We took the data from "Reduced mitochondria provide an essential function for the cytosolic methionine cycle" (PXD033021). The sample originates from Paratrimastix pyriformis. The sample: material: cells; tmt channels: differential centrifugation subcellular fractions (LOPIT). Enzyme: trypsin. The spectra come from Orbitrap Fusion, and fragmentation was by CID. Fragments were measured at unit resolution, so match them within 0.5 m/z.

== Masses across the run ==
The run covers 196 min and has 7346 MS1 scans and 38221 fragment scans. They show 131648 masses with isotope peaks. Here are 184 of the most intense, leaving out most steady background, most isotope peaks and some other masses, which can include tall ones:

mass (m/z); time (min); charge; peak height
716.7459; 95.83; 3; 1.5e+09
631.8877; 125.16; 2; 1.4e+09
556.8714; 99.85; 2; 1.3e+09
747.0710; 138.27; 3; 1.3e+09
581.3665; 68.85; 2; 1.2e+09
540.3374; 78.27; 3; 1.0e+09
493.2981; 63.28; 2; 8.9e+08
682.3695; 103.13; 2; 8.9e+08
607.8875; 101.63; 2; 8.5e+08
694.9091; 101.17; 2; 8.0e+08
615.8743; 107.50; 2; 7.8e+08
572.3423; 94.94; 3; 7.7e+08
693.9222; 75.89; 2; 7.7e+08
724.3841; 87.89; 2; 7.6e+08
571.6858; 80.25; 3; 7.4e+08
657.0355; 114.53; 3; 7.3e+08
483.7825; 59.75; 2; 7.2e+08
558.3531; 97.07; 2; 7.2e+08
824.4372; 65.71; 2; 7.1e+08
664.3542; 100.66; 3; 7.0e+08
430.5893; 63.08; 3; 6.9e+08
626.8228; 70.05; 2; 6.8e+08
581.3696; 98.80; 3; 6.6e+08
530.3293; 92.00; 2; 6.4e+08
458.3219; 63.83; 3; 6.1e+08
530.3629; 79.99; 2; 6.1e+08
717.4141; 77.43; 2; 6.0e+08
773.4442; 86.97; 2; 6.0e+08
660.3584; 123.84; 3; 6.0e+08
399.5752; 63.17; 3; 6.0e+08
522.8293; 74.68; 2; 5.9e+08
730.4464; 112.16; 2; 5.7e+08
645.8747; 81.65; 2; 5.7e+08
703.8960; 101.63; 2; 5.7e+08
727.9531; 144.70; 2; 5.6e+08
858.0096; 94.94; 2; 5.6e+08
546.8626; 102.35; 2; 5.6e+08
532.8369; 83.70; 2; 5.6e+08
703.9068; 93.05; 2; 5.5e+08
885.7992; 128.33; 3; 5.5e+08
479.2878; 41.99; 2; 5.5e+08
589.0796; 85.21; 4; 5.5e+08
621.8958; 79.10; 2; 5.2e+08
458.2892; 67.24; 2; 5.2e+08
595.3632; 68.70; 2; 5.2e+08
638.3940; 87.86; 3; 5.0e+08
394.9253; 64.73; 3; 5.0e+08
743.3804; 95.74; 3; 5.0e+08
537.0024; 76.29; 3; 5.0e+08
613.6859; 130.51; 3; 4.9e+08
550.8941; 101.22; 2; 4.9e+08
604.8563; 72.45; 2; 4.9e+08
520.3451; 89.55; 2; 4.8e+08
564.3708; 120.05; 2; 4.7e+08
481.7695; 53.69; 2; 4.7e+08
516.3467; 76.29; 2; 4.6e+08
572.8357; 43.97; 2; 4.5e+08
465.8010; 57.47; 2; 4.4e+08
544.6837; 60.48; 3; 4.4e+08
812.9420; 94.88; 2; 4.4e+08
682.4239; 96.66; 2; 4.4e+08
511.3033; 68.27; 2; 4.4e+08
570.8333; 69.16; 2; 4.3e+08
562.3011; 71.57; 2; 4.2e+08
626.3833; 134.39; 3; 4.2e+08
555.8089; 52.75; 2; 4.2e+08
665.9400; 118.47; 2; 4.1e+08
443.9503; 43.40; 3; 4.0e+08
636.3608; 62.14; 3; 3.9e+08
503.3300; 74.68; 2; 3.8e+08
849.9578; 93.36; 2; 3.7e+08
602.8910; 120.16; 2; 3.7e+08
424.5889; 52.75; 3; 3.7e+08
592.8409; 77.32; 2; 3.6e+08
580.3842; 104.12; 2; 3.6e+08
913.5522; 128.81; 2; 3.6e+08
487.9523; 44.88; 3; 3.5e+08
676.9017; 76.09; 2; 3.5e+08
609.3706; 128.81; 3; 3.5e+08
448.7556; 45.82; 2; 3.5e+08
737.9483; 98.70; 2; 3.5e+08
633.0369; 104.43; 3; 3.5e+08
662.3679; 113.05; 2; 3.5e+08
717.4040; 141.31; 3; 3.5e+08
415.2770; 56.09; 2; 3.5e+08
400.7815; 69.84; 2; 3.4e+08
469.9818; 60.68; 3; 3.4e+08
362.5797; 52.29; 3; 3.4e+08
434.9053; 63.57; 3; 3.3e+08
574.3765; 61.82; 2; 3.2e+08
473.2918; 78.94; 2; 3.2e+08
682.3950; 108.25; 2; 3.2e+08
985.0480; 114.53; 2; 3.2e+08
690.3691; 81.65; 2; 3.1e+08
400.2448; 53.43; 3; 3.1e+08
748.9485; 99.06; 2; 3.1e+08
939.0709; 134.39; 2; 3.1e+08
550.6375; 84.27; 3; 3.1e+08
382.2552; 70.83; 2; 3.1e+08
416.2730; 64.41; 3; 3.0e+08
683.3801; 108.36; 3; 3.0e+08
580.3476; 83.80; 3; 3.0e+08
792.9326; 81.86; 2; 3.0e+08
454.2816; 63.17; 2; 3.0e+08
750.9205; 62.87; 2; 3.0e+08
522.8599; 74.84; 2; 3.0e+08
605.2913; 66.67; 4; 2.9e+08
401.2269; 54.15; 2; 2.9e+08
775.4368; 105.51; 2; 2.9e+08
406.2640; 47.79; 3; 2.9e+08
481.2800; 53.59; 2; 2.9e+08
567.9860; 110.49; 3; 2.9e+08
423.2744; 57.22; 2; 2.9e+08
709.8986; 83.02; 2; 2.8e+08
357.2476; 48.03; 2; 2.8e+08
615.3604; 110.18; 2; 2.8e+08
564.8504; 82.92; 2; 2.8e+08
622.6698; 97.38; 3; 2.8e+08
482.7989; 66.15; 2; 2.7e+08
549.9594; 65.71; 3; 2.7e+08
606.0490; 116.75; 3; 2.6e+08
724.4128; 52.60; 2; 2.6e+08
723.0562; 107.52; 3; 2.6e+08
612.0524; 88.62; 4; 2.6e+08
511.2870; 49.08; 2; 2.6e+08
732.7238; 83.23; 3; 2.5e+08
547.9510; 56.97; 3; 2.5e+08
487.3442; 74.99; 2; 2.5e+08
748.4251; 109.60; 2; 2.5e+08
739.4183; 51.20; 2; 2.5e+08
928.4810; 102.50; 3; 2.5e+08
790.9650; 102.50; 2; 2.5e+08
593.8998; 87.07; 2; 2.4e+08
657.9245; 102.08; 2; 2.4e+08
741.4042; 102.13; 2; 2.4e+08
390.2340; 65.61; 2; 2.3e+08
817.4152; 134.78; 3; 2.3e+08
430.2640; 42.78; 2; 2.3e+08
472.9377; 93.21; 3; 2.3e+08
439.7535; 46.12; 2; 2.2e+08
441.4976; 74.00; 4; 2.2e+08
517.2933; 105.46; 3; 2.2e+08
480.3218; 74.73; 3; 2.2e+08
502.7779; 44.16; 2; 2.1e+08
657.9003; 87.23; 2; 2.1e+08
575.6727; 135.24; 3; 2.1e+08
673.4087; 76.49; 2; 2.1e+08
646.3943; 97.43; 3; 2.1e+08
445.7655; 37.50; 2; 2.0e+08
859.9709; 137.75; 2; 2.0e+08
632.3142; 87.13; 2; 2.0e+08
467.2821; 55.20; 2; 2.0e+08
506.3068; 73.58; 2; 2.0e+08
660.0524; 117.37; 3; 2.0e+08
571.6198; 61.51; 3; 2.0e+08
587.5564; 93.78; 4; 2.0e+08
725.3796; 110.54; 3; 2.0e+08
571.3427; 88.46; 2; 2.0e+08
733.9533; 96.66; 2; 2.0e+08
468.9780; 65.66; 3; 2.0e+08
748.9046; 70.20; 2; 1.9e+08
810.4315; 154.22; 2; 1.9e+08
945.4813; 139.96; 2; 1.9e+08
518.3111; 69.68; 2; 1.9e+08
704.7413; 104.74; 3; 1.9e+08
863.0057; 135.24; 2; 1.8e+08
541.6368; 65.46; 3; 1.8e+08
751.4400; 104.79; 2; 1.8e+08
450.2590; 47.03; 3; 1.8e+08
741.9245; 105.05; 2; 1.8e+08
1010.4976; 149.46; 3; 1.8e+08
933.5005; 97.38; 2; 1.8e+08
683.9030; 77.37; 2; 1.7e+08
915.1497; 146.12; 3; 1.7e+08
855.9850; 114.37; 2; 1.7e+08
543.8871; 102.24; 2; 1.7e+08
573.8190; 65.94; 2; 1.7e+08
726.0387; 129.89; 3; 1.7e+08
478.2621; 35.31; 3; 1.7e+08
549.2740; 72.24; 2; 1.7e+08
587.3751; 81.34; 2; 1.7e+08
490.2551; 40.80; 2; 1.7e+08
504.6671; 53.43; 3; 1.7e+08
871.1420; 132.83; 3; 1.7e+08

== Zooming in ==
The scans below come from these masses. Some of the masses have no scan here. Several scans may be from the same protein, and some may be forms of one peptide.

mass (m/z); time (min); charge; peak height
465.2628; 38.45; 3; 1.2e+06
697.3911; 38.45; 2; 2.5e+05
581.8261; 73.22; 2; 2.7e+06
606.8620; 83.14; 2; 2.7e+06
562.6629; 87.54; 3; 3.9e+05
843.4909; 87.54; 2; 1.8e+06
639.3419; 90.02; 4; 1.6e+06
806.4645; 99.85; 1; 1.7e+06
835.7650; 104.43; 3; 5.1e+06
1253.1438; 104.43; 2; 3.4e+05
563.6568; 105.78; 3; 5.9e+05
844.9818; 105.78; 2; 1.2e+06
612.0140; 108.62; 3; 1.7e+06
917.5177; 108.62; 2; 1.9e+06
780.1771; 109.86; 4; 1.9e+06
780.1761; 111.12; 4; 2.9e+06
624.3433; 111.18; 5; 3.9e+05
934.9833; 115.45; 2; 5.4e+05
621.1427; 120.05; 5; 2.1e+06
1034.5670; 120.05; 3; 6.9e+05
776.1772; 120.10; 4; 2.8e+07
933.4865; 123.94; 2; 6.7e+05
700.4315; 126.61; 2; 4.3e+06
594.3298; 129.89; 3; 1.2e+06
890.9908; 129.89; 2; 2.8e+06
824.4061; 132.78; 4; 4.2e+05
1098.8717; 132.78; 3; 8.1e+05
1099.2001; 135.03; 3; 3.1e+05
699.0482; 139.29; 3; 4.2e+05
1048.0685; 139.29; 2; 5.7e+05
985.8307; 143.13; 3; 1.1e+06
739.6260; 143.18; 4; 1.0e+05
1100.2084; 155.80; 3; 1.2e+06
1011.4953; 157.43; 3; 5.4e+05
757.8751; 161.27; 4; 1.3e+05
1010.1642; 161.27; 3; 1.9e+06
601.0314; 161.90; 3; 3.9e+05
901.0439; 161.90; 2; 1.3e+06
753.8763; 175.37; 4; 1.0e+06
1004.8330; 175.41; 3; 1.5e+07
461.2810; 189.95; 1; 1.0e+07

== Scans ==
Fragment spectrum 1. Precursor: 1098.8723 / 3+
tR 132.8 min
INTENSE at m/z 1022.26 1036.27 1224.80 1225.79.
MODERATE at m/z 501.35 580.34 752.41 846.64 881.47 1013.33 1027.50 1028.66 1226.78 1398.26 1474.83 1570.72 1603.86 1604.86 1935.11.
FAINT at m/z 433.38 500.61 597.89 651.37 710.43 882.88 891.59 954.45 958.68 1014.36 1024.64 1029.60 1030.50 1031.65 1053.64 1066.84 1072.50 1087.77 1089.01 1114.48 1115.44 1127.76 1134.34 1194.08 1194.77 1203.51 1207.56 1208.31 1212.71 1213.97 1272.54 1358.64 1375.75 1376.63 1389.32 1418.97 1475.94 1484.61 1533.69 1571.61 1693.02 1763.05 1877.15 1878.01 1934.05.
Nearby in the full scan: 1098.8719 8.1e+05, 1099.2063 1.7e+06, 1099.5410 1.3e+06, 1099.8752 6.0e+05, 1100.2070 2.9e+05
Interpretation: [+229.1629]-VGDFNEASYYVEGTDGHPVFETAFGK[+229.1629], probability 0.99
Protein: Beta-alanine synthase (PAPYR_7641, A0ABQ8UCJ0)
Peak assignments: 433.38: y2, 501.35: b3, 580.34: y3, 651.37: y4, 752.41: y5, 846.64: y14(2+), 881.47: b14(2+) or y6, 891.59: b6, 958.68: b16-H2O(2+), 1028.66: y7, 1029.60: y7+i, 1031.65: b8-H2O, 1036.27: b17(2+), 1127.76: y8, 1134.34: b19(2+), 1212.71: b9, 1224.80: y9, 1225.79: y9+i, 1375.75: b10, 1376.63: b10+i, 1418.97: y11, 1474.83: b11, 1475.94: b11+i, 1603.86: b12, 1604.86: b12+i, 1934.05: b16, 1935.11: b16+i

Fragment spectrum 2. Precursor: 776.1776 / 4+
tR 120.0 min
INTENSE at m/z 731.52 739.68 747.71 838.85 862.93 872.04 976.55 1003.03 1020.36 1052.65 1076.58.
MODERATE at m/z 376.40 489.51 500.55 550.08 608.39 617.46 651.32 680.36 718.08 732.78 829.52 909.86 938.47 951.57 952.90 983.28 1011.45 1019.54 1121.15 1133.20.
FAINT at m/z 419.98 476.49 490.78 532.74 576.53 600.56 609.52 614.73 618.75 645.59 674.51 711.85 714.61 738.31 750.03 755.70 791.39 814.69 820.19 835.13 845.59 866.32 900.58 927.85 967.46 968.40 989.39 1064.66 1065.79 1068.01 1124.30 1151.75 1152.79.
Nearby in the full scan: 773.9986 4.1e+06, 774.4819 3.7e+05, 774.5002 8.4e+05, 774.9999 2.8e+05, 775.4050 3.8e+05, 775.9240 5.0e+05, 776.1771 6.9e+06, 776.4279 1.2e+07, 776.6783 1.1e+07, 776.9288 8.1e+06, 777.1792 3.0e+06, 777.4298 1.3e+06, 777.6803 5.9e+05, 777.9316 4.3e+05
Interpretation: [+229.1629]-TYNMVIISPILERDEVHMNQIK[+229.1629], probability 0.99
Protein: Beta-alanine synthase (PAPYR_7641, A0ABQ8UCJ0)
Peak assignments: 376.40: y1, 419.98: b5(2+), 476.49: b2-H2O or b6(2+), 489.51: y2, 500.55: y6(2+), 550.08: y7(2+), 600.56: y3-NH3, 608.39: b3, 609.52: b3+i, 617.46: y3, 651.32: y14(3+), 680.36: y15(3+), 714.61: y4-NH3, 718.08: y16(3+), 731.52: y4, 738.31: b11(2+), 739.68: b4, 747.71: b17(3+), 755.70: y17(3+), 814.69: y11(2+), 829.52: b19(3+), 845.59: y5-NH3, 862.93: y5, 909.86: b21(3+), 927.85: y13(2+), 938.47: b14(2+), 951.57: b6, 1003.03: b15(2+), 1019.54: y15(2+), 1064.66: b7, 1065.79: b7+i, 1076.58: y16(2+), 1151.75: b8, 1152.79: b8+i

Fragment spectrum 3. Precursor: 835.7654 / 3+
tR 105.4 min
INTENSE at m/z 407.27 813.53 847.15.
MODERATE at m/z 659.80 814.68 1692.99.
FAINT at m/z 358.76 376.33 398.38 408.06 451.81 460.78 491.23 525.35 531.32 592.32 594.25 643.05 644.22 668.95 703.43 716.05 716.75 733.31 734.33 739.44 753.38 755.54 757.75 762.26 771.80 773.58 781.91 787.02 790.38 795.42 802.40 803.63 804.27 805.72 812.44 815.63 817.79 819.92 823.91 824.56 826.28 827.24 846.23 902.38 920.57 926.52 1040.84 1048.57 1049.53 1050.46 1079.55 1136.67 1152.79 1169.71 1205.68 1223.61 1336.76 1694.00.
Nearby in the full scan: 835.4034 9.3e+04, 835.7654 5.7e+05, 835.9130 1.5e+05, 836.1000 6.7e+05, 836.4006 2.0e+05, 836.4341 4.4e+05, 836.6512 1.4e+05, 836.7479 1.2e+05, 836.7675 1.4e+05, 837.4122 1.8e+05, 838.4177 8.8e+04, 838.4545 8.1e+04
Interpretation: [+229.1629]-VEM[+15.9949]ESVESSLENLPPQDK[+229.1629], probability 0.99
Protein: Beta-alanine synthase (PAPYR_7641, A0ABQ8UCJ0)
Peak assignments: 358.76: y4(2+), 376.33: y1, 407.27: y5(2+), 491.23: y2, 659.80: b10-H2O(2+), 668.95: b10(2+), 733.31: b11(2+), 790.38: b12(2+), 795.42: y5-H2O, 813.53: y5, 814.68: y5+i, 847.15: b13(2+), 920.57: b6, 1049.53: b7, 1050.46: b7+i, 1136.67: b8, 1169.71: y8, 1205.68: b9-H2O, 1223.61: b9, 1336.76: b10, 1692.99: b13, 1694.00: b13+i

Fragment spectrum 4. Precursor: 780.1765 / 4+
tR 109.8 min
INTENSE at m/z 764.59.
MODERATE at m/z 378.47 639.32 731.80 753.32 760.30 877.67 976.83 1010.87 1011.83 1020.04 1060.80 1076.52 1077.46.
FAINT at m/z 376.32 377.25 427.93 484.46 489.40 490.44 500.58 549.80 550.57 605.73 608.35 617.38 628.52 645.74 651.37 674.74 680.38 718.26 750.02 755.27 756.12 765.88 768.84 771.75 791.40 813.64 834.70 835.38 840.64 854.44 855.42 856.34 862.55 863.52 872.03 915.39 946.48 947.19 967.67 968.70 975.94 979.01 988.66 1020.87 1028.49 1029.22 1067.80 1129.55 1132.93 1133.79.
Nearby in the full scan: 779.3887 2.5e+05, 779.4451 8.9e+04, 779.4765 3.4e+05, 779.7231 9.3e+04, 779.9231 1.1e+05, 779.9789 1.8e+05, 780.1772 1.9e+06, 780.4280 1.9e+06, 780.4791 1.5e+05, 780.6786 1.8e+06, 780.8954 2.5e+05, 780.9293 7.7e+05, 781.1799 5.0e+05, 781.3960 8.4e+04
Against scan 2, the neutral mass is about 16.00 Da heavier. Recurring here: scan 2's b3, y1, y2, y3, y5, y15(2+) and y16(2+). Shifted by that mass: scan 2's b4 to 755.27.
Interpretation: [+229.1629]-TYNM[+15.9949]VIISPILERDEVHMNQIK[+229.1629], probability 0.99
Protein: Beta-alanine synthase (PAPYR_7641, A0ABQ8UCJ0)
Peak assignments: 376.32: y1, 377.25: y1+i, 378.47: b4(2+), 489.40: y2, 490.44: y2+i, 608.35: b3, 617.38: y3, 755.27: b4, 854.44: b5, 855.42: b5+i, 862.55: y5, 1010.87: b15(2+) or y15-H2O(2+), 1020.04: y15(2+), 1076.52: y16(2+)

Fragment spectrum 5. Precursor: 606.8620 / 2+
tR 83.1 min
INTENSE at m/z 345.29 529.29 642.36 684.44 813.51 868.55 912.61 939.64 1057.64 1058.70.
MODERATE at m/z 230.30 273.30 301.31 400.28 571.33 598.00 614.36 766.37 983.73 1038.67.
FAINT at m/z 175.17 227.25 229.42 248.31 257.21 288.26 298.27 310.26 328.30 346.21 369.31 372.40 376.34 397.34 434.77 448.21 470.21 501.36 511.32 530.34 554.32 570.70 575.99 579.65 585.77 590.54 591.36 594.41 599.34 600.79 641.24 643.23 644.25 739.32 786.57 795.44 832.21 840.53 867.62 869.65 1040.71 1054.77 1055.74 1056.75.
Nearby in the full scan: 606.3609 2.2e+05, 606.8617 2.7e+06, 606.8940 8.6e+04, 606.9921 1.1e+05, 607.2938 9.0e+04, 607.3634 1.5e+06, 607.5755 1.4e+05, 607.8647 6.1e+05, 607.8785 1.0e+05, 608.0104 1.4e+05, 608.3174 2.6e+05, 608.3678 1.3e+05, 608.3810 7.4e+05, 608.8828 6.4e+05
Interpretation: [+229.1629]-AVEIPEAVR, probability 0.99
Protein: Beta-alanine synthase (PAPYR_7641, A0ABQ8UCJ0)
Peak assignments: 175.17: y1, 257.21: y2-NH3, 273.30: a1, 301.31: b1, 328.30: y3-NH3, 345.29: y3, 372.40: a2, 400.28: b2, 501.36: a3, 511.32: b3-H2O, 529.29: b3, 530.34: b3+i, 554.32: y5-NH3, 571.33: y5, 598.00: p-H2O(2+), 642.36: b4, 643.23: b4+i, 684.44: y6, 795.44: y7-H2O, 813.51: y7, 840.53: a6, 868.55: b6, 869.65: b6+i, 912.61: y8, 939.64: b7, 1038.67: b8

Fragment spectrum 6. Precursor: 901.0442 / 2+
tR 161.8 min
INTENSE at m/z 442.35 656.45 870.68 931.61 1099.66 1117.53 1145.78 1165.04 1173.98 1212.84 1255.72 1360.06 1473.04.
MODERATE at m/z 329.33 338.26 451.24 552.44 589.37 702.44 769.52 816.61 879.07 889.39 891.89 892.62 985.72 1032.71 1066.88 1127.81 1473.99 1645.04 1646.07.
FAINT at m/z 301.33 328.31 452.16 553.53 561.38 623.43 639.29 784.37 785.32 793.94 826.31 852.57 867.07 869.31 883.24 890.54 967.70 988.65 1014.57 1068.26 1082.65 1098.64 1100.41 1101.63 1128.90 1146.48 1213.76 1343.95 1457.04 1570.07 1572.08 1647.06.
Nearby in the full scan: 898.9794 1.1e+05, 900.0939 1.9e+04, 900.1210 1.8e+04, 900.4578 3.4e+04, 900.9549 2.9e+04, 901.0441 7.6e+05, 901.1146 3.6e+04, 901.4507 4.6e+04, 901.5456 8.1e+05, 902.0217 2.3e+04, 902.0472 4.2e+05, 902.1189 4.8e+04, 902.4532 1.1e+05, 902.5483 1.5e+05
Interpretation: [+229.1629]-VLFLNDTLPTLLGR, probability 0.99
Protein: Serine/threonine-protein kinase ppk5 (PAPYR_9378, A0ABQ8U8J0)
Peak assignments: 301.33: a1, 328.31: y3-NH3, 329.33: b1, 442.35: b2, 561.38: a3, 589.37: b3, 656.45: y6, 702.44: b4, 769.52: y7, 816.61: b5, 852.57: y8-H2O, 870.68: y8, 891.89: p-H2O(2+), 931.61: b6, 967.70: y9-H2O, 985.72: y9, 1014.57: b7-H2O, 1032.71: b7, 1082.65: y10-NH3, 1099.66: y10, 1127.81: b8-H2O, 1128.90: b8-H2O+i, 1145.78: b8, 1212.84: y11, 1213.76: y11+i, 1343.95: b10, 1360.06: y12, 1457.04: b11, 1473.04: y13, 1473.99: y13+i, 1570.07: b12

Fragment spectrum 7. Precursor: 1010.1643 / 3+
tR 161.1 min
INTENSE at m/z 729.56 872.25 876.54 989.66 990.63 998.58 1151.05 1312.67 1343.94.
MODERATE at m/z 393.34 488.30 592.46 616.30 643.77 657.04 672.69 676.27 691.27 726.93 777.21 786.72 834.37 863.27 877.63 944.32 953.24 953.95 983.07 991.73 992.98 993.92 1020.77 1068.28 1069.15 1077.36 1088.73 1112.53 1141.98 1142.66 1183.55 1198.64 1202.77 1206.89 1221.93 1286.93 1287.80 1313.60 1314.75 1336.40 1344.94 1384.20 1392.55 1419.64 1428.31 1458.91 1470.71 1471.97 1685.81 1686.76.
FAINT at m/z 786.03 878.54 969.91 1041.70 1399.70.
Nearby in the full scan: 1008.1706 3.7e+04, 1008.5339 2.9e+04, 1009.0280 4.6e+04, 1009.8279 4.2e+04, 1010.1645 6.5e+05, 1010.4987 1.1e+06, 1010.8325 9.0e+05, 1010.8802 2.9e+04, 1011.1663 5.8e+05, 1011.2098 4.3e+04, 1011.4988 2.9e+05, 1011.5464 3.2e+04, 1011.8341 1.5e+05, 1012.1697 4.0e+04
Interpretation: [+229.1629]-YPWC[+57.0215]EM[+15.9949]AESATNGPTVLFLQELAR, probability 0.99
Protein: Beta-alanine synthase (PAPYR_7641, A0ABQ8UCJ0)
Peak assignments: 393.34: b1, 488.30: y4, 616.30: y5, 657.04: b8(2+), 672.69: y12(2+), 729.56: y6, 872.25: b13(2+), 876.54: y7, 877.63: y7+i, 989.66: y8, 990.63: y8+i, 1020.77: b16(2+), 1068.28: b17-H2O(2+), 1077.36: b17(2+), 1088.73: y9, 1112.53: b6, 1183.55: b7, 1286.93: y11, 1287.80: y11+i, 1312.67: b8, 1313.60: b8+i, 1343.94: y12, 1344.94: y12+i, 1392.55: b22(2+), 1399.70: b9, 1470.71: b10, 1685.81: b12, 1686.76: b12+i

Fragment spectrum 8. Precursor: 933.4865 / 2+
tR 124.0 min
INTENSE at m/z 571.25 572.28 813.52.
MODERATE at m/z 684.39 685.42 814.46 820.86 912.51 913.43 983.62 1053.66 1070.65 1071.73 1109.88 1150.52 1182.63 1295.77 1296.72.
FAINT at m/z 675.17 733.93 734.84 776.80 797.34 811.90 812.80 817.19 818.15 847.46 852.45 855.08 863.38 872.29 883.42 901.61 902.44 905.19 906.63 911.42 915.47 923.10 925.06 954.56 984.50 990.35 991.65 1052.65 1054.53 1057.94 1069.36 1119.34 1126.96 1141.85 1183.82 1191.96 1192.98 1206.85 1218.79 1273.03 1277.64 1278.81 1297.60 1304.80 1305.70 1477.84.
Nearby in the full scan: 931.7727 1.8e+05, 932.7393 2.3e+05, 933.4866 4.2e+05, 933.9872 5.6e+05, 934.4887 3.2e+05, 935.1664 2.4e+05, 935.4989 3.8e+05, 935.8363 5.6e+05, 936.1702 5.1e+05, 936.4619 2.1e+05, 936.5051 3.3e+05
Compared with scan 5, this peptide measures about 653.25 Da heavier. Shared peaks include that scan's y5, y6, y7 and y8. Shifted by that mass: scan 5's b1 to 954.56 (b9 here), b2 to 1053.66 (b10 here), b3 to 1182.63 (b11 here), b4 to 1295.77 (b12 here).
Interpretation: ILYGDSFSAVEIPEAVR, probability 0.99
Protein: Beta-alanine synthase (PAPYR_7641, A0ABQ8UCJ0)
Peak assignments: 571.25: y5, 572.28: y5+i, 684.39: y6, 685.42: y6+i, 813.52: y7, 814.46: y7+i, 820.86: y15(2+), 883.42: b8, 912.51: y8, 954.56: b9, 983.62: y9, 984.50: y9+i, 1052.65: y10-H2O, 1053.66: b10, 1054.53: b10+i, 1070.65: y10, 1071.73: y10+i, 1182.63: b11, 1183.82: b11+i, 1277.64: b12-H2O, 1295.77: b12, 1304.80: y12

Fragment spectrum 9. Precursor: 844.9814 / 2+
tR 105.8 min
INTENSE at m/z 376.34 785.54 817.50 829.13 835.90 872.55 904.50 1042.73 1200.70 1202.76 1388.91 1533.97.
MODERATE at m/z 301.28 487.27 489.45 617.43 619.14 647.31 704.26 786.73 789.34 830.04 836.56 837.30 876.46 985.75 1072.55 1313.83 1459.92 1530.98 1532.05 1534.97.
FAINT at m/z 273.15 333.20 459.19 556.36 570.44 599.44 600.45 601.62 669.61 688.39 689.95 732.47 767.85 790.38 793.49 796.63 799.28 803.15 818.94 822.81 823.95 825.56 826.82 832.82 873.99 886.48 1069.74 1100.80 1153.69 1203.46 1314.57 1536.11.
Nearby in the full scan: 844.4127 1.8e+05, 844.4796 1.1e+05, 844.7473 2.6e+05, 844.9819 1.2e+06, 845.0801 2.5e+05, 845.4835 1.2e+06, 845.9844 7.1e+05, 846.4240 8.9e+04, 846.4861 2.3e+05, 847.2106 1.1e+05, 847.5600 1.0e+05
Interpretation: [+229.1629]-AWC[+57.0215]GLSPAQIK[+229.1629], probability 0.99
Protein: Uncharacterized protein (PAPYR_9435, A0ABQ8UAZ2)
Peak assignments: 273.15: a1, 301.28: b1, 376.34: y1, 487.27: b2, 489.45: y2, 599.44: y3-H2O, 600.45: y3-NH3, 617.43: y3, 647.31: b3, 688.39: y4, 704.26: b4, 785.54: y5, 786.73: y5+i, 817.50: b5, 835.90: p-H2O(2+), 872.55: y6, 886.48: b6-H2O, 904.50: b6, 985.75: y7, 1042.73: y8, 1072.55: b8, 1200.70: b9, 1202.76: y9, 1313.83: b10, 1388.91: y10

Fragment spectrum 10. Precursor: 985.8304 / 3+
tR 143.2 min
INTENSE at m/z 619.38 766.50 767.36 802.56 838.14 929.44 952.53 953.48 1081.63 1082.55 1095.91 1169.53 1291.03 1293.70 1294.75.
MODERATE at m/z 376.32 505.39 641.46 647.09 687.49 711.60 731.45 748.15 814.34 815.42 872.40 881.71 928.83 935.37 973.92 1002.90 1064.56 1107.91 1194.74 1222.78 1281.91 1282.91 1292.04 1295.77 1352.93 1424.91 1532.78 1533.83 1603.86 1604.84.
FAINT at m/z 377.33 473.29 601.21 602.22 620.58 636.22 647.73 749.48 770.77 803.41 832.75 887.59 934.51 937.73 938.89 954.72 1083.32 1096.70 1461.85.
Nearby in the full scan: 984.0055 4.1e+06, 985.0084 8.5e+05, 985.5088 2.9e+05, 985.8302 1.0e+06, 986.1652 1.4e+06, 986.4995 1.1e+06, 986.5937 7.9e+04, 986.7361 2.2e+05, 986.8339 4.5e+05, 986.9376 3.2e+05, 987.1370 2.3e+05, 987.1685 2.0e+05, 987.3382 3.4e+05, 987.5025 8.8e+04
Interpretation: [+229.1629]-GDATLQYEDAPAAAASIEWFNEK[+229.1629], probability 0.99
Protein: Transcription initiation factor TFIID subunit 15 (PAPYR_3551, A0ABQ8ULV8)
Peak assignments: 376.32: y1, 377.33: y1+i, 473.29: b3, 505.39: y2, 619.38: y3, 641.46: y8(2+), 687.49: b5, 731.45: b12(2+), 748.15: y11(2+), 749.48: y4-NH3, 766.50: y4, 767.36: b13(2+), 802.56: b14(2+), 815.42: b6, 838.14: b15(2+), 872.40: b16-H2O(2+), 881.71: b16(2+), 934.51: y5-H2O, 952.53: y5, 953.48: y5+i, 1002.90: b18(2+), 1064.56: y6-NH3, 1081.63: y6, 1082.55: y6+i, 1095.91: b19(2+), 1169.53: b20(2+), 1194.74: y7, 1222.78: b9, 1281.91: b22-H2O(2+) or y8, 1291.03: b22(2+), 1293.70: b10, 1294.75: b10+i, 1461.85: b12, 1532.78: b13, 1533.83: b13+i, 1603.86: b14, 1604.84: b14+i

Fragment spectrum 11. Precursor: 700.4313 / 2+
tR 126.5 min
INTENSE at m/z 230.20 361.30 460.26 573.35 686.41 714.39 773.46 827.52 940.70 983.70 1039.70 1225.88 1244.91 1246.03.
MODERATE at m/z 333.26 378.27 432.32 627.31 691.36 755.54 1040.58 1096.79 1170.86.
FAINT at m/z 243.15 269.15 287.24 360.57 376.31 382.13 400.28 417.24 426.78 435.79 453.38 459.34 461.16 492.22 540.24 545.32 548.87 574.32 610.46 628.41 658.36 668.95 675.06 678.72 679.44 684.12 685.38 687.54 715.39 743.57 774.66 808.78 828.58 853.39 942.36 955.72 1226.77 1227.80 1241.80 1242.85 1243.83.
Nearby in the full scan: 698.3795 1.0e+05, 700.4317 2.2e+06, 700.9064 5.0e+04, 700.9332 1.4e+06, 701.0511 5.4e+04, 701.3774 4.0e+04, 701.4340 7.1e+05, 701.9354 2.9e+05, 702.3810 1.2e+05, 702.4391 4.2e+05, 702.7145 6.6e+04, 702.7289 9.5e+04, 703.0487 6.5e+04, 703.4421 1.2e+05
Interpretation: [+229.1629]-MVIISPILER, probability 0.99
Protein: Beta-alanine synthase (PAPYR_7641, A0ABQ8UCJ0)
Peak assignments: 287.24: y2-NH3, 333.26: a1, 361.30: b1, 400.28: y3-NH3, 417.24: y3, 432.32: a2, 460.26: b2, 461.16: b2+i, 545.32: a3, 573.35: b3, 574.32: b3+i, 610.46: y5-NH3, 627.31: y5, 628.41: y5+i, 658.36: a4, 686.41: b4, 687.54: b4+i, 691.36: p-H2O(2+), 714.39: y6, 715.39: y6+i, 755.54: b5-H2O, 773.46: b5, 774.66: b5+i, 827.52: y7, 828.58: y7+i, 940.70: y8, 955.72: a7, 983.70: b7, 1039.70: y9, 1040.58: y9+i, 1096.79: b8, 1225.88: b9, 1226.77: b9+i

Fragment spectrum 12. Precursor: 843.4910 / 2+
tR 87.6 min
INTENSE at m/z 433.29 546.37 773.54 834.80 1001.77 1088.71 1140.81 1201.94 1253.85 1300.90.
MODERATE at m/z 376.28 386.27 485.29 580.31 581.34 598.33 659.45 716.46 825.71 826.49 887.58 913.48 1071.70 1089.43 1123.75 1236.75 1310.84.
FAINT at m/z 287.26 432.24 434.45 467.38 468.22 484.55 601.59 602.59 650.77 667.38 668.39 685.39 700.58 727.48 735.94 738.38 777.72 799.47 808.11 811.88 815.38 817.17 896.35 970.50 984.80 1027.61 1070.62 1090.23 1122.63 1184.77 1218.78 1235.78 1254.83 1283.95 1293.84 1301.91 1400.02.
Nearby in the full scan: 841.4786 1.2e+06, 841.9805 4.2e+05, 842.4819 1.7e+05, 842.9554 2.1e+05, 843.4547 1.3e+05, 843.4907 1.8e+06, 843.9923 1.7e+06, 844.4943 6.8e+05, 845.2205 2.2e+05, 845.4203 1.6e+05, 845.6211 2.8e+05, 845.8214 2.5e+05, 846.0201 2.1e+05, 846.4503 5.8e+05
Interpretation: NTAVVISNNGGIIGK[+229.1629], probability 0.99
Protein: Beta-alanine synthase (PAPYR_7641, A0ABQ8UCJ0)
Peak assignments: 287.26: b3, 376.28: y1, 386.27: b4, 433.29: y2, 434.45: y2+i, 467.38: b5-H2O, 485.29: b5, 546.37: y3, 580.31: b6-H2O, 598.33: b6, 601.59: y10(2+), 659.45: y4, 667.38: b7-H2O, 668.39: b7-NH3, 685.39: b7, 700.58: y12(2+), 716.46: y5, 735.94: y13(2+), 773.54: y6, 799.47: b8, 834.80: p-H2O(2+), 887.58: y7, 913.48: b9, 970.50: b10, 1001.77: y8, 1027.61: b11, 1070.62: y9-H2O, 1071.70: y9-NH3, 1088.71: y9, 1122.63: b12-H2O, 1140.81: b12, 1184.77: y10-NH3, 1201.94: y10, 1235.78: b13-H2O, 1236.75: b13-NH3, 1253.85: b13, 1254.83: b13+i, 1293.84: b14-NH3, 1300.90: y11, 1301.91: y11+i, 1310.84: b14, 1400.02: y12

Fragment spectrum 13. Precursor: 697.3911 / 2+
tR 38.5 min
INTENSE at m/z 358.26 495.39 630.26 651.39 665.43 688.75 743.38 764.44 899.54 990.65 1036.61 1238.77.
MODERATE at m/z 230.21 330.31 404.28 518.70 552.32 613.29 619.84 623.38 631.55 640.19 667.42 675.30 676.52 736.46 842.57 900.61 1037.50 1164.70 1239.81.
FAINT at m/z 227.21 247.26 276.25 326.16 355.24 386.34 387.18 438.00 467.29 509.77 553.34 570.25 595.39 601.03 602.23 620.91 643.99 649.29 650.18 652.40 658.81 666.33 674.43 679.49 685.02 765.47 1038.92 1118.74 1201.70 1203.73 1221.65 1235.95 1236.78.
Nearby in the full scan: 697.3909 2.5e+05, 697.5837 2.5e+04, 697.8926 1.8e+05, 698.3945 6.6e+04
Interpretation: [+229.1629]-QHGVIPEQTR, probability 0.99
Protein: Beta-alanine synthase (PAPYR_7641, A0ABQ8UCJ0)
Peak assignments: 276.25: y2, 330.31: a1, 358.26: b1, 386.34: y3-H2O, 404.28: y3, 467.29: a2, 495.39: b2, 509.77: y9-H2O(2+), 518.70: y9(2+), 552.32: b3, 553.34: b3+i, 613.29: y5-NH3, 623.38: a4, 630.26: y5, 651.39: b4, 652.40: b4+i, 688.75: p-H2O(2+), 736.46: a5, 743.38: y6, 764.44: b5, 765.47: b5+i, 842.57: y7, 899.54: y8, 900.61: y8+i, 990.65: b7, 1036.61: y9, 1037.50: y9+i, 1118.74: b8, 1201.70: b9-H2O

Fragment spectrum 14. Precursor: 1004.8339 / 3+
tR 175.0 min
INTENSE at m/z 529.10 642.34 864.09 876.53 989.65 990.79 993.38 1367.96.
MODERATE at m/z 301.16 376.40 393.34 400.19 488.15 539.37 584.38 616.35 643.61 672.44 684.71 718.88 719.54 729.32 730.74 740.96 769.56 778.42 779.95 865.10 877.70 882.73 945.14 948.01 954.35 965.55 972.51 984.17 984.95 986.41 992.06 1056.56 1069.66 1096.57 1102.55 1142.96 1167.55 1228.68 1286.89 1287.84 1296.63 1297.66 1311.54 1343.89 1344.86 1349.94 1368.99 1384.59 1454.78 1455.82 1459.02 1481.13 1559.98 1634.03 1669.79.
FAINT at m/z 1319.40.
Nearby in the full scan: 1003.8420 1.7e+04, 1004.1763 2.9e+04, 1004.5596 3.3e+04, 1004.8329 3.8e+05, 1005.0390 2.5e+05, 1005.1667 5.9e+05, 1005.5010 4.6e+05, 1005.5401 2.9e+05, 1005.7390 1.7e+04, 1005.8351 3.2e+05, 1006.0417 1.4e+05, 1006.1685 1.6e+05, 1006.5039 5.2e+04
Relative to scan 7, the neutral mass is about 15.99 Da lighter. Recurring here: that scan's b1, y5, y7, y8, y11, y12 and y12(2+). Shifted by that mass: that scan's b6 to 1096.57, b7 to 1167.55, b8 to 1296.63, b10 to 1454.78, b12 to 1669.79.
Interpretation: [+229.1629]-YPWC[+57.0215]EMAESATNGPTVLFLQELAR, probability 0.99
Protein: Beta-alanine synthase (PAPYR_7641, A0ABQ8UCJ0)
Peak assignments: 393.34: b1, 616.35: y5, 672.44: y12(2+), 779.95: y14(2+), 864.09: b13(2+), 876.53: y7, 877.70: y7+i, 965.55: b5, 989.65: y8, 990.79: y8+i, 1096.57: b6, 1167.55: b7, 1286.89: y11, 1287.84: y11+i, 1296.63: b8, 1297.66: b8+i, 1343.89: y12, 1454.78: b10, 1455.82: b10+i, 1669.79: b12

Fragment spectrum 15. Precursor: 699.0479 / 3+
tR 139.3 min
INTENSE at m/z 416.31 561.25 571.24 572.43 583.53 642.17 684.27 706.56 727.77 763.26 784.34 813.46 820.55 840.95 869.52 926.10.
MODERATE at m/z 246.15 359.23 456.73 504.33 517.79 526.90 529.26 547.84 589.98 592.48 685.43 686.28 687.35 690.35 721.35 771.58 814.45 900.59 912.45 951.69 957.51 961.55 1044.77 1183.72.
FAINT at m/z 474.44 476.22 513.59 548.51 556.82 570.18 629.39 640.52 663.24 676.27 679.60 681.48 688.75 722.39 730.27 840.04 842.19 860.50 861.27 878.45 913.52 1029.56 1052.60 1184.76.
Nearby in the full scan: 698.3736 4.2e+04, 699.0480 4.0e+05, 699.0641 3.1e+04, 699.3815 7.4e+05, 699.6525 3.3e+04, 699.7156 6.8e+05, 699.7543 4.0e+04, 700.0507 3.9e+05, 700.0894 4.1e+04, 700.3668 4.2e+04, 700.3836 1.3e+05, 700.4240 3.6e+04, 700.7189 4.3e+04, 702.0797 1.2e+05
Compared with scan 8, the neutral mass is about 229.16 Da heavier. The peaks in common include scan 8's y5, y6, y7, y8 and y15(2+). Shifted by that mass: scan 8's b9 to 1183.72.
Interpretation: [+229.1629]-ILYGDSFSAVEIPEAVR, probability 0.99
Protein: Beta-alanine synthase (PAPYR_7641, A0ABQ8UCJ0)
Peak assignments: 456.73: y8(2+), 474.44: y4, 526.90: y10-H2O(2+), 547.84: b8-H2O(2+), 556.82: b8(2+), 571.24: y5, 583.53: b9-H2O(2+), 592.48: b9(2+), 642.17: b10(2+), 676.27: b4, 684.27: y6, 706.56: b11(2+), 763.26: b12(2+), 813.46: y7, 814.45: y7+i, 820.55: y15(2+), 860.50: b6-H2O, 878.45: b6, 912.45: y8, 913.52: y8+i, 1052.60: y10-H2O, 1183.72: b9, 1184.76: b9+i

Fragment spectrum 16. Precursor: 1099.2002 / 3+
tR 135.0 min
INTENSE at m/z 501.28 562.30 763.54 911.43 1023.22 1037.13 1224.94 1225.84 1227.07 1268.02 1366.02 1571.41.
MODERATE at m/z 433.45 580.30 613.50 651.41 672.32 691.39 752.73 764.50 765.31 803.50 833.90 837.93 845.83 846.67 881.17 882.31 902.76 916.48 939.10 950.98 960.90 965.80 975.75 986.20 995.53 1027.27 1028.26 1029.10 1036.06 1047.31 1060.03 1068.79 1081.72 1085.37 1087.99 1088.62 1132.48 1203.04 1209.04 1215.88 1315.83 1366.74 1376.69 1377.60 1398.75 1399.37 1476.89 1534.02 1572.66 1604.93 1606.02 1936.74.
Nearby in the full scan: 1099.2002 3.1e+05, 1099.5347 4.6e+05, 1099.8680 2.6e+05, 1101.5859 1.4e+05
Relative to scan 1, the neutral mass is about 0.98 Da heavier. Shared peaks include scan 1's b3, y2, y3, y4, y5, y9 and y14(2+).
Interpretation: [+229.1629]-VGDFN[+0.9840]EASYYVEGTDGHPVFETAFGK[+229.1629], probability 0.60
Protein: Beta-alanine synthase (PAPYR_7641, A0ABQ8UCJ0), if the peptide is right
Peak assignments: 433.45: y2, 501.28: b3, 562.30: y3-H2O, 580.30: y3, 651.41: y4, 752.73: y5, 763.54: b5, 764.50: b5+i, 846.67: y14(2+), 911.43: y15(2+), 960.90: y16(2+), 1085.37: b18(2+), 1203.04: y20(2+), 1224.94: y9, 1315.83: y22-H2O(2+), 1376.69: b10, 1534.02: y12, 1604.93: b12, 1606.02: b12+i

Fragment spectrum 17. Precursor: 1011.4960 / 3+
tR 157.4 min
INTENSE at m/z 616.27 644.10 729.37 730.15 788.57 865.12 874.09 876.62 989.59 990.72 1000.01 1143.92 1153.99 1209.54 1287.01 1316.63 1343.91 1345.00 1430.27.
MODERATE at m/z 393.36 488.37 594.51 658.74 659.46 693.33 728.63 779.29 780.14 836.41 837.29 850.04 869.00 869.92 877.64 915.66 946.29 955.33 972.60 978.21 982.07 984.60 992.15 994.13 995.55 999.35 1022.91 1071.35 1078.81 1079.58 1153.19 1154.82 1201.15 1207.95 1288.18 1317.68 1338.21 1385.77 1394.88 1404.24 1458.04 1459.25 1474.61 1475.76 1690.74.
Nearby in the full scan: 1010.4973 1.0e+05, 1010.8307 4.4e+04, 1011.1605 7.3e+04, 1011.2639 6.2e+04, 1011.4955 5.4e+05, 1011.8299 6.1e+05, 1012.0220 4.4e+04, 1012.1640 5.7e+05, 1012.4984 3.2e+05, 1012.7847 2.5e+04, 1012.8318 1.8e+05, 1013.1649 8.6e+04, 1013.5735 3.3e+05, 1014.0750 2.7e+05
Interpretation: [+229.1629]-YPW[+3.9949]C[+57.0215]EM[+15.9949]AESATNGPTVLFLQELAR, probability 0.30
Protein: Beta-alanine synthase (PAPYR_7641, A0ABQ8UCJ0), if the peptide is right
Peak assignments: 393.36: b1, 488.37: y4, 594.51: b7(2+), 616.27: y5, 644.10: y11(2+), 729.37: y6 or y13(2+), 788.57: b11(2+), 836.41: b12-H2O(2+), 850.04: y16-H2O(2+), 865.12: b13-H2O(2+), 874.09: b13(2+), 876.62: y7, 877.64: y7+i, 972.60: y8-NH3, 989.59: y8, 1022.91: b16(2+), 1143.92: b18-H2O(2+), 1209.54: b19(2+), 1287.01: y11, 1288.18: y11+i, 1316.63: b8, 1317.68: b8+i, 1343.91: y12, 1345.00: y12+i, 1458.04: y13, 1474.61: b10, 1475.76: b10+i

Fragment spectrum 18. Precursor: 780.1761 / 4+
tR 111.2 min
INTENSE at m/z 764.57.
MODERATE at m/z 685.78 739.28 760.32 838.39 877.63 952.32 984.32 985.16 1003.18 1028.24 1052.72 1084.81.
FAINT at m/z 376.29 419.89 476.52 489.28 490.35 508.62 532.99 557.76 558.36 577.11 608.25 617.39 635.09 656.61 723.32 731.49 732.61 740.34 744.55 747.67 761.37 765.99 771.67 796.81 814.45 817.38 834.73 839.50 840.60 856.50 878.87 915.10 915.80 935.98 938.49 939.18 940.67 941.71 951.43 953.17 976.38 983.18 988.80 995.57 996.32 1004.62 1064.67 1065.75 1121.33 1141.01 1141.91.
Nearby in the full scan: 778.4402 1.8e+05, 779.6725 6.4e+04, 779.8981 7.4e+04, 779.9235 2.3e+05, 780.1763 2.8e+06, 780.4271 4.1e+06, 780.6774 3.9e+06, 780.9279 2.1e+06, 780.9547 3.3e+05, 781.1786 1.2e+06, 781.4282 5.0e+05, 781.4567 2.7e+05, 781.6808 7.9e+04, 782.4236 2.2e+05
The same precursor as scan 4. A modification may sit on another residue here, which would move the fragments between the two sites. The peaks in common include scan 4's b3, y1, y2 and y3.
Interpretation: [+229.1629]-TYNMVIISPILERDEVHM[+15.9949]NQIK[+229.1629], probability 0.99
Protein: Beta-alanine synthase (PAPYR_7641, A0ABQ8UCJ0)
Peak assignments: 376.29: y1, 489.28: y2, 490.35: y2+i, 608.25: b3, 617.39: y3, 656.61: y14(3+), 731.49: y4, 732.61: y4+i, 739.28: b4, 740.34: b4+i, 838.39: b5, 839.50: b5+i, 951.43: b6, 984.32: y14(2+), 1064.67: b7

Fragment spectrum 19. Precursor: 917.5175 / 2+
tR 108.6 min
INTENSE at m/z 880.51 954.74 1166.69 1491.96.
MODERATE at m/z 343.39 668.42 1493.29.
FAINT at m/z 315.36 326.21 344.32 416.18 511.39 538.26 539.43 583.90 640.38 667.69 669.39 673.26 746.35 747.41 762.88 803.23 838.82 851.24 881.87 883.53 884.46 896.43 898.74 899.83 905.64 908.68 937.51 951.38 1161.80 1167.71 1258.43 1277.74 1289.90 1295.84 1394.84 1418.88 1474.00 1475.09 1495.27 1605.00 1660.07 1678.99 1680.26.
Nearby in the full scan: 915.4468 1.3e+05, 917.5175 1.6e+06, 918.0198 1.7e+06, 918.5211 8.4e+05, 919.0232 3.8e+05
Interpretation: [+229.1629]-IPVQ[+0.9840]PDAPIQEQLR, probability 0.99
Protein: Beta-alanine synthase (PAPYR_7641, A0ABQ8UCJ0)
Peak assignments: 315.36: a1, 343.39: b1, 539.43: b3, 668.42: b4, 669.39: b4+i, 746.35: y13(2+), 880.51: b6, 883.53: y7, 884.46: y7+i, 908.68: p-H2O(2+), 951.38: b7, 954.74: y8, 1166.69: y10, 1167.71: y10+i, 1295.84: y11, 1418.88: b11, 1491.96: y13, 1660.07: b13

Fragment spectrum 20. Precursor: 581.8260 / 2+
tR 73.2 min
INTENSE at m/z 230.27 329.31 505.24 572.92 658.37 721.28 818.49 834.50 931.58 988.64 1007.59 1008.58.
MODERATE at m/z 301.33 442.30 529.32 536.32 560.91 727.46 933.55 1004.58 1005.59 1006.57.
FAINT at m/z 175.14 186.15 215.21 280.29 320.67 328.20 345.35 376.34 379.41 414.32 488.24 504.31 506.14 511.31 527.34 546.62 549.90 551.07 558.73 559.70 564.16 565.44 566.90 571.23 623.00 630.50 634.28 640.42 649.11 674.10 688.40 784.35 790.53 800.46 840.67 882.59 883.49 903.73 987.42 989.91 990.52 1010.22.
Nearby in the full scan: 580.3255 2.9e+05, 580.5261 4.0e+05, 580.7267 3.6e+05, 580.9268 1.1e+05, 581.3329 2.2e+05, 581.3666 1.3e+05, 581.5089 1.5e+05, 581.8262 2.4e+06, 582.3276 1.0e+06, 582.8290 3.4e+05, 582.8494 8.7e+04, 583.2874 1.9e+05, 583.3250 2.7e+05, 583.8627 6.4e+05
Interpretation: [+229.1629]-VLSEC[+57.0215]IGR, probability 0.99
Protein: Uncharacterized protein (PAPYR_9435, A0ABQ8UAZ2)
Peak assignments: 175.14: y1, 301.33: a1, 328.20: y3-NH3, 329.31: b1, 345.35: y3, 414.32: a2, 442.30: b2, 488.24: y4-NH3, 505.24: y4, 506.14: y4+i, 511.31: b3-H2O, 529.32: b3, 572.92: p-H2O(2+), 634.28: y5, 640.42: b4-H2O, 658.37: b4, 721.28: y6, 800.46: b5-H2O, 818.49: b5, 834.50: y7, 931.58: b6, 988.64: b7

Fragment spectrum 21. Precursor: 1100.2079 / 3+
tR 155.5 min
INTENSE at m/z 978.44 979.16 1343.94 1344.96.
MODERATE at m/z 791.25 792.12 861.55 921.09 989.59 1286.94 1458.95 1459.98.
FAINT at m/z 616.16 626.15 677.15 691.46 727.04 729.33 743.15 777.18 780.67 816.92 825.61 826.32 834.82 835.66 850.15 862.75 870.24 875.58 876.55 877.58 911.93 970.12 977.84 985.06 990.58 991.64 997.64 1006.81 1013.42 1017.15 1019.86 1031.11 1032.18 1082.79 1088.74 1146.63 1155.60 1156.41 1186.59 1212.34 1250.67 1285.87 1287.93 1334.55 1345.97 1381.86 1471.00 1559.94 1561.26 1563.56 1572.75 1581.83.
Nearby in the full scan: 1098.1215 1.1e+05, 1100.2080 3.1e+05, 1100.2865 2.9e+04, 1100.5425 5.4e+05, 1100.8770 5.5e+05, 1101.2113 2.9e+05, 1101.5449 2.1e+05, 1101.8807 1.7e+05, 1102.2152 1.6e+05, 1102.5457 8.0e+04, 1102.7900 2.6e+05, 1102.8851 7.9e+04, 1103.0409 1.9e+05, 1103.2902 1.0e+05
Compared with scan 14, this peptide measures about 286.12 Da heavier. Recurring here: scan 14's y7, y8, y11 and y12.
Interpretation: [+229.1629]-ERYPWC[+57.0215]EMAESATN[+0.9840]GPTVLFLQELAR, probability 0.98
Protein: Beta-alanine synthase (PAPYR_7641, A0ABQ8UCJ0)
Peak assignments: 626.15: b7(2+), 727.04: b9(2+), 780.67: y14(2+), 791.25: b10(2+), 861.55: b12-H2O(2+), 876.55: y7, 877.58: y7+i, 921.09: b13(2+), 978.44: b14(2+), 989.59: y8, 990.58: y8+i, 1088.74: y9, 1155.60: b18(2+), 1212.34: b19(2+), 1250.67: b7, 1285.87: b20(2+), 1286.94: y11, 1287.93: y11+i, 1343.94: y12, 1344.96: y12+i, 1381.86: b8, 1458.95: y13, 1459.98: y13+i, 1559.94: y14, 1581.83: b10

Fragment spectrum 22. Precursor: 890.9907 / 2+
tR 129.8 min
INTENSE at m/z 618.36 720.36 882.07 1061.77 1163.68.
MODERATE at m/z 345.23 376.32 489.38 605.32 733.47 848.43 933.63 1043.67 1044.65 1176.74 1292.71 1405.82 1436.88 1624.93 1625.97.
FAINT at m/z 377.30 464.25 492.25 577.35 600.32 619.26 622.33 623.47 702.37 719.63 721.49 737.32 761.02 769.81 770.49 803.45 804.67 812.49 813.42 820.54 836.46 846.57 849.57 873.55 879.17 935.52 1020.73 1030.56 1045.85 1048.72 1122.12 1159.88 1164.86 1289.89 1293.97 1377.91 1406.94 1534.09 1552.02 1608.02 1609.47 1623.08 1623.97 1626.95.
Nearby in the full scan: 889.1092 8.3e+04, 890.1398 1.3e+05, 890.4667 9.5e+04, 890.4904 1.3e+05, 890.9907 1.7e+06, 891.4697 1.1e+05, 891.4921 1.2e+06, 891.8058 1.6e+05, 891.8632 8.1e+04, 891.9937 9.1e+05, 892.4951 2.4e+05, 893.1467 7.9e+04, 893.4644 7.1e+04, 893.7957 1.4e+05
Interpretation: [+229.1629]-DFLDQSLDEIK[+229.1629], probability 0.99
Protein: Serine/threonine-protein kinase ppk5 (PAPYR_9378, A0ABQ8U8J0)
Peak assignments: 345.23: b1, 376.32: y1, 377.30: y1+i, 464.25: a2, 489.38: y2, 492.25: b2, 577.35: a3, 600.32: y3-H2O, 605.32: b3, 618.36: y3, 619.26: y3+i, 702.37: b4-H2O, 720.36: b4, 721.49: b4+i, 733.47: y4, 820.54: a5, 846.57: y5, 848.43: b5, 849.57: b5+i, 882.07: p-H2O(2+), 933.63: y6, 935.52: b6, 1030.56: b7-H2O, 1043.67: y7-H2O, 1044.65: y7-NH3, 1045.85: y7-NH3+i, 1048.72: b7, 1061.77: y7, 1163.68: b8, 1164.86: b8+i, 1176.74: y8, 1289.89: y9, 1292.71: b9, 1405.82: b10, 1406.94: b10+i, 1436.88: y10

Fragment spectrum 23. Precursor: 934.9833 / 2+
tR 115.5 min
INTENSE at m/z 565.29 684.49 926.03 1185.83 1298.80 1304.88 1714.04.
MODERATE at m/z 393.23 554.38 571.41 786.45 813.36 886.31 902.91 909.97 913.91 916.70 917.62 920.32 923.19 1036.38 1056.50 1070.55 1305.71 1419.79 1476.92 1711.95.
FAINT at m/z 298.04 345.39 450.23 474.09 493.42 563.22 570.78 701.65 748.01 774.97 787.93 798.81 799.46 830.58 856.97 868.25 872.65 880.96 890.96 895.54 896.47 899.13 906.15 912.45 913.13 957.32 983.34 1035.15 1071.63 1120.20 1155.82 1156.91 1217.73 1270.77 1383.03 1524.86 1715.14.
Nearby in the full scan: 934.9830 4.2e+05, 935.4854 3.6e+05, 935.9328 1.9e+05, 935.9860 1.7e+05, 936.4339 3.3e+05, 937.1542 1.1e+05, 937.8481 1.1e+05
Against scan 8, the neutral mass is about 2.99 Da heavier. Shared peaks include that scan's y5, y6, y7, y8, y9, y10 and y12.
Interpretation: [+229.1629]-YGDSFSAVEIPEAVR, probability 0.99
Protein: Beta-alanine synthase (PAPYR_7641, A0ABQ8UCJ0)
Peak assignments: 345.39: y3, 393.23: b1, 450.23: b2, 554.38: y5-NH3, 565.29: b3, 571.41: y5, 684.49: y6, 701.65: y13-H2O(2+), 799.46: b5, 813.36: y7, 886.31: b6, 895.54: y8-NH3, 912.45: y8, 926.03: p-H2O(2+), 957.32: b7, 983.34: y9, 1056.50: b8, 1070.55: y10, 1071.63: y10+i, 1185.83: b9, 1217.73: y11, 1270.77: a10, 1298.80: b10, 1304.88: y12, 1305.71: y12+i, 1419.79: y13, 1476.92: y14, 1524.86: b12

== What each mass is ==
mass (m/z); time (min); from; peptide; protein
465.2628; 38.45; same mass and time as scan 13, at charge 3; [+229.1629]-QHGVIPEQTR; Beta-alanine synthase (A0ABQ8UCJ0)
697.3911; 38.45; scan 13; [+229.1629]-QHGVIPEQTR; Beta-alanine synthase (A0ABQ8UCJ0)
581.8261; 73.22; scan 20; [+229.1629]-VLSEC[+57.0215]IGR; Uncharacterized protein (A0ABQ8UAZ2)
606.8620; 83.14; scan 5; [+229.1629]-AVEIPEAVR; Beta-alanine synthase (A0ABQ8UCJ0)
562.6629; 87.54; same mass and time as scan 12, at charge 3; NTAVVISNNGGIIGK[+229.1629]; Beta-alanine synthase (A0ABQ8UCJ0)
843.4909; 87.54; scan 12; NTAVVISNNGGIIGK[+229.1629]; Beta-alanine synthase (A0ABQ8UCJ0)
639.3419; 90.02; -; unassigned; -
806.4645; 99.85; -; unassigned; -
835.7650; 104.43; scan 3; [+229.1629]-VEM[+15.9949]ESVESSLENLPPQDK[+229.1629]; Beta-alanine synthase (A0ABQ8UCJ0)
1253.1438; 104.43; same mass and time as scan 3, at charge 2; [+229.1629]-VEM[+15.9949]ESVESSLENLPPQDK[+229.1629]; Beta-alanine synthase (A0ABQ8UCJ0)
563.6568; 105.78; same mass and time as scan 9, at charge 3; [+229.1629]-AWC[+57.0215]GLSPAQIK[+229.1629]; Uncharacterized protein (A0ABQ8UAZ2)
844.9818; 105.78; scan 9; [+229.1629]-AWC[+57.0215]GLSPAQIK[+229.1629]; Uncharacterized protein (A0ABQ8UAZ2)
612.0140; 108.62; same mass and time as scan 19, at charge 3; [+229.1629]-IPVQ[+0.9840]PDAPIQEQLR; Beta-alanine synthase (A0ABQ8UCJ0)
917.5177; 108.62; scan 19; [+229.1629]-IPVQ[+0.9840]PDAPIQEQLR; Beta-alanine synthase (A0ABQ8UCJ0)
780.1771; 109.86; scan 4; [+229.1629]-TYNM[+15.9949]VIISPILERDEVHMNQIK[+229.1629]; Beta-alanine synthase (A0ABQ8UCJ0)
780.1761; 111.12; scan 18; [+229.1629]-TYNMVIISPILERDEVHM[+15.9949]NQIK[+229.1629]; Beta-alanine synthase (A0ABQ8UCJ0)
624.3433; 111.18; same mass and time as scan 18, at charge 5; [+229.1629]-TYNMVIISPILERDEVHM[+15.9949]NQIK[+229.1629]; Beta-alanine synthase (A0ABQ8UCJ0)
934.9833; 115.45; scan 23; [+229.1629]-YGDSFSAVEIPEAVR; Beta-alanine synthase (A0ABQ8UCJ0)
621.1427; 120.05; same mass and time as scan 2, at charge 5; [+229.1629]-TYNMVIISPILERDEVHMNQIK[+229.1629]; Beta-alanine synthase (A0ABQ8UCJ0)
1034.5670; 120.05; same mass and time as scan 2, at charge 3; [+229.1629]-TYNMVIISPILERDEVHMNQIK[+229.1629]; Beta-alanine synthase (A0ABQ8UCJ0)
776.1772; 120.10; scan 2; [+229.1629]-TYNMVIISPILERDEVHMNQIK[+229.1629]; Beta-alanine synthase (A0ABQ8UCJ0)
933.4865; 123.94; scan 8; ILYGDSFSAVEIPEAVR; Beta-alanine synthase (A0ABQ8UCJ0)
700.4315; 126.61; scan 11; [+229.1629]-MVIISPILER; Beta-alanine synthase (A0ABQ8UCJ0)
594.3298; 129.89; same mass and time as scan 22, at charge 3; [+229.1629]-DFLDQSLDEIK[+229.1629]; Serine/threonine-protein kinase ppk5 (A0ABQ8U8J0)
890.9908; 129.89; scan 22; [+229.1629]-DFLDQSLDEIK[+229.1629]; Serine/threonine-protein kinase ppk5 (A0ABQ8U8J0)
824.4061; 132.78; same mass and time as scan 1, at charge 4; [+229.1629]-VGDFNEASYYVEGTDGHPVFETAFGK[+229.1629]; Beta-alanine synthase (A0ABQ8UCJ0)
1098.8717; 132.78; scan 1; [+229.1629]-VGDFNEASYYVEGTDGHPVFETAFGK[+229.1629]; Beta-alanine synthase (A0ABQ8UCJ0)
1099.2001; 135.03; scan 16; [+229.1629]-VGDFN[+0.9840]EASYYVEGTDGHPVFETAFGK[+229.1629] (uncertain); Beta-alanine synthase (A0ABQ8UCJ0), if the peptide is right
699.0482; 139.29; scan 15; [+229.1629]-ILYGDSFSAVEIPEAVR; Beta-alanine synthase (A0ABQ8UCJ0)
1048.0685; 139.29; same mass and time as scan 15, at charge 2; [+229.1629]-ILYGDSFSAVEIPEAVR; Beta-alanine synthase (A0ABQ8UCJ0)
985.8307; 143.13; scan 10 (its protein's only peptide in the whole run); [+229.1629]-GDATLQYEDAPAAAASIEWFNEK[+229.1629]; Transcription initiation factor TFIID subunit 15 (A0ABQ8ULV8) (rests on one peptide)
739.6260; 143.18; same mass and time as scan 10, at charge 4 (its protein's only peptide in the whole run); [+229.1629]-GDATLQYEDAPAAAASIEWFNEK[+229.1629]; Transcription initiation factor TFIID subunit 15 (A0ABQ8ULV8) (rests on one peptide)
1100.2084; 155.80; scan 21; [+229.1629]-ERYPWC[+57.0215]EMAESATN[+0.9840]GPTVLFLQELAR; Beta-alanine synthase (A0ABQ8UCJ0)
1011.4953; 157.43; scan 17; [+229.1629]-YPW[+3.9949]C[+57.0215]EM[+15.9949]AESATNGPTVLFLQELAR (only a guess); Beta-alanine synthase (A0ABQ8UCJ0), if the peptide is right
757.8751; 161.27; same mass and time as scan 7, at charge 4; [+229.1629]-YPWC[+57.0215]EM[+15.9949]AESATNGPTVLFLQELAR; Beta-alanine synthase (A0ABQ8UCJ0)
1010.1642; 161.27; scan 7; [+229.1629]-YPWC[+57.0215]EM[+15.9949]AESATNGPTVLFLQELAR; Beta-alanine synthase (A0ABQ8UCJ0)
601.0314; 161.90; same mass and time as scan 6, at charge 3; [+229.1629]-VLFLNDTLPTLLGR; Serine/threonine-protein kinase ppk5 (A0ABQ8U8J0)
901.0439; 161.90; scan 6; [+229.1629]-VLFLNDTLPTLLGR; Serine/threonine-protein kinase ppk5 (A0ABQ8U8J0)
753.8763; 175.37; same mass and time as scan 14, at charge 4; [+229.1629]-YPWC[+57.0215]EMAESATNGPTVLFLQELAR; Beta-alanine synthase (A0ABQ8UCJ0)
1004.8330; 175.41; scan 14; [+229.1629]-YPWC[+57.0215]EMAESATNGPTVLFLQELAR; Beta-alanine synthase (A0ABQ8UCJ0)
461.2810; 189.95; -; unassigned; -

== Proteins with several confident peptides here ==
- Scans 1, 2, 3, 4, 5, 7, 8, 11, 12, 13, 14, 15, 18, 19, 21 and 23: 12 peptides of Beta-alanine synthase (PAPYR_7641, A0ABQ8UCJ0). These scans cover residues 7-24, 30-46, 61-70, 84-97, 134-196 and 205-230 of its 410 residues. Scans 16 and 17 may belong here too.
- Scans 6 and 22: 2 peptides of Serine/threonine-protein kinase ppk5 (PAPYR_9378, A0ABQ8U8J0). These scans cover residues 574-584 and 740-753 of its 865 residues.
- Scans 9 and 20: 2 peptides of Uncharacterized protein (PAPYR_9435, A0ABQ8UAZ2). These scans cover residues 412-422 and 473-480 of its 483 residues.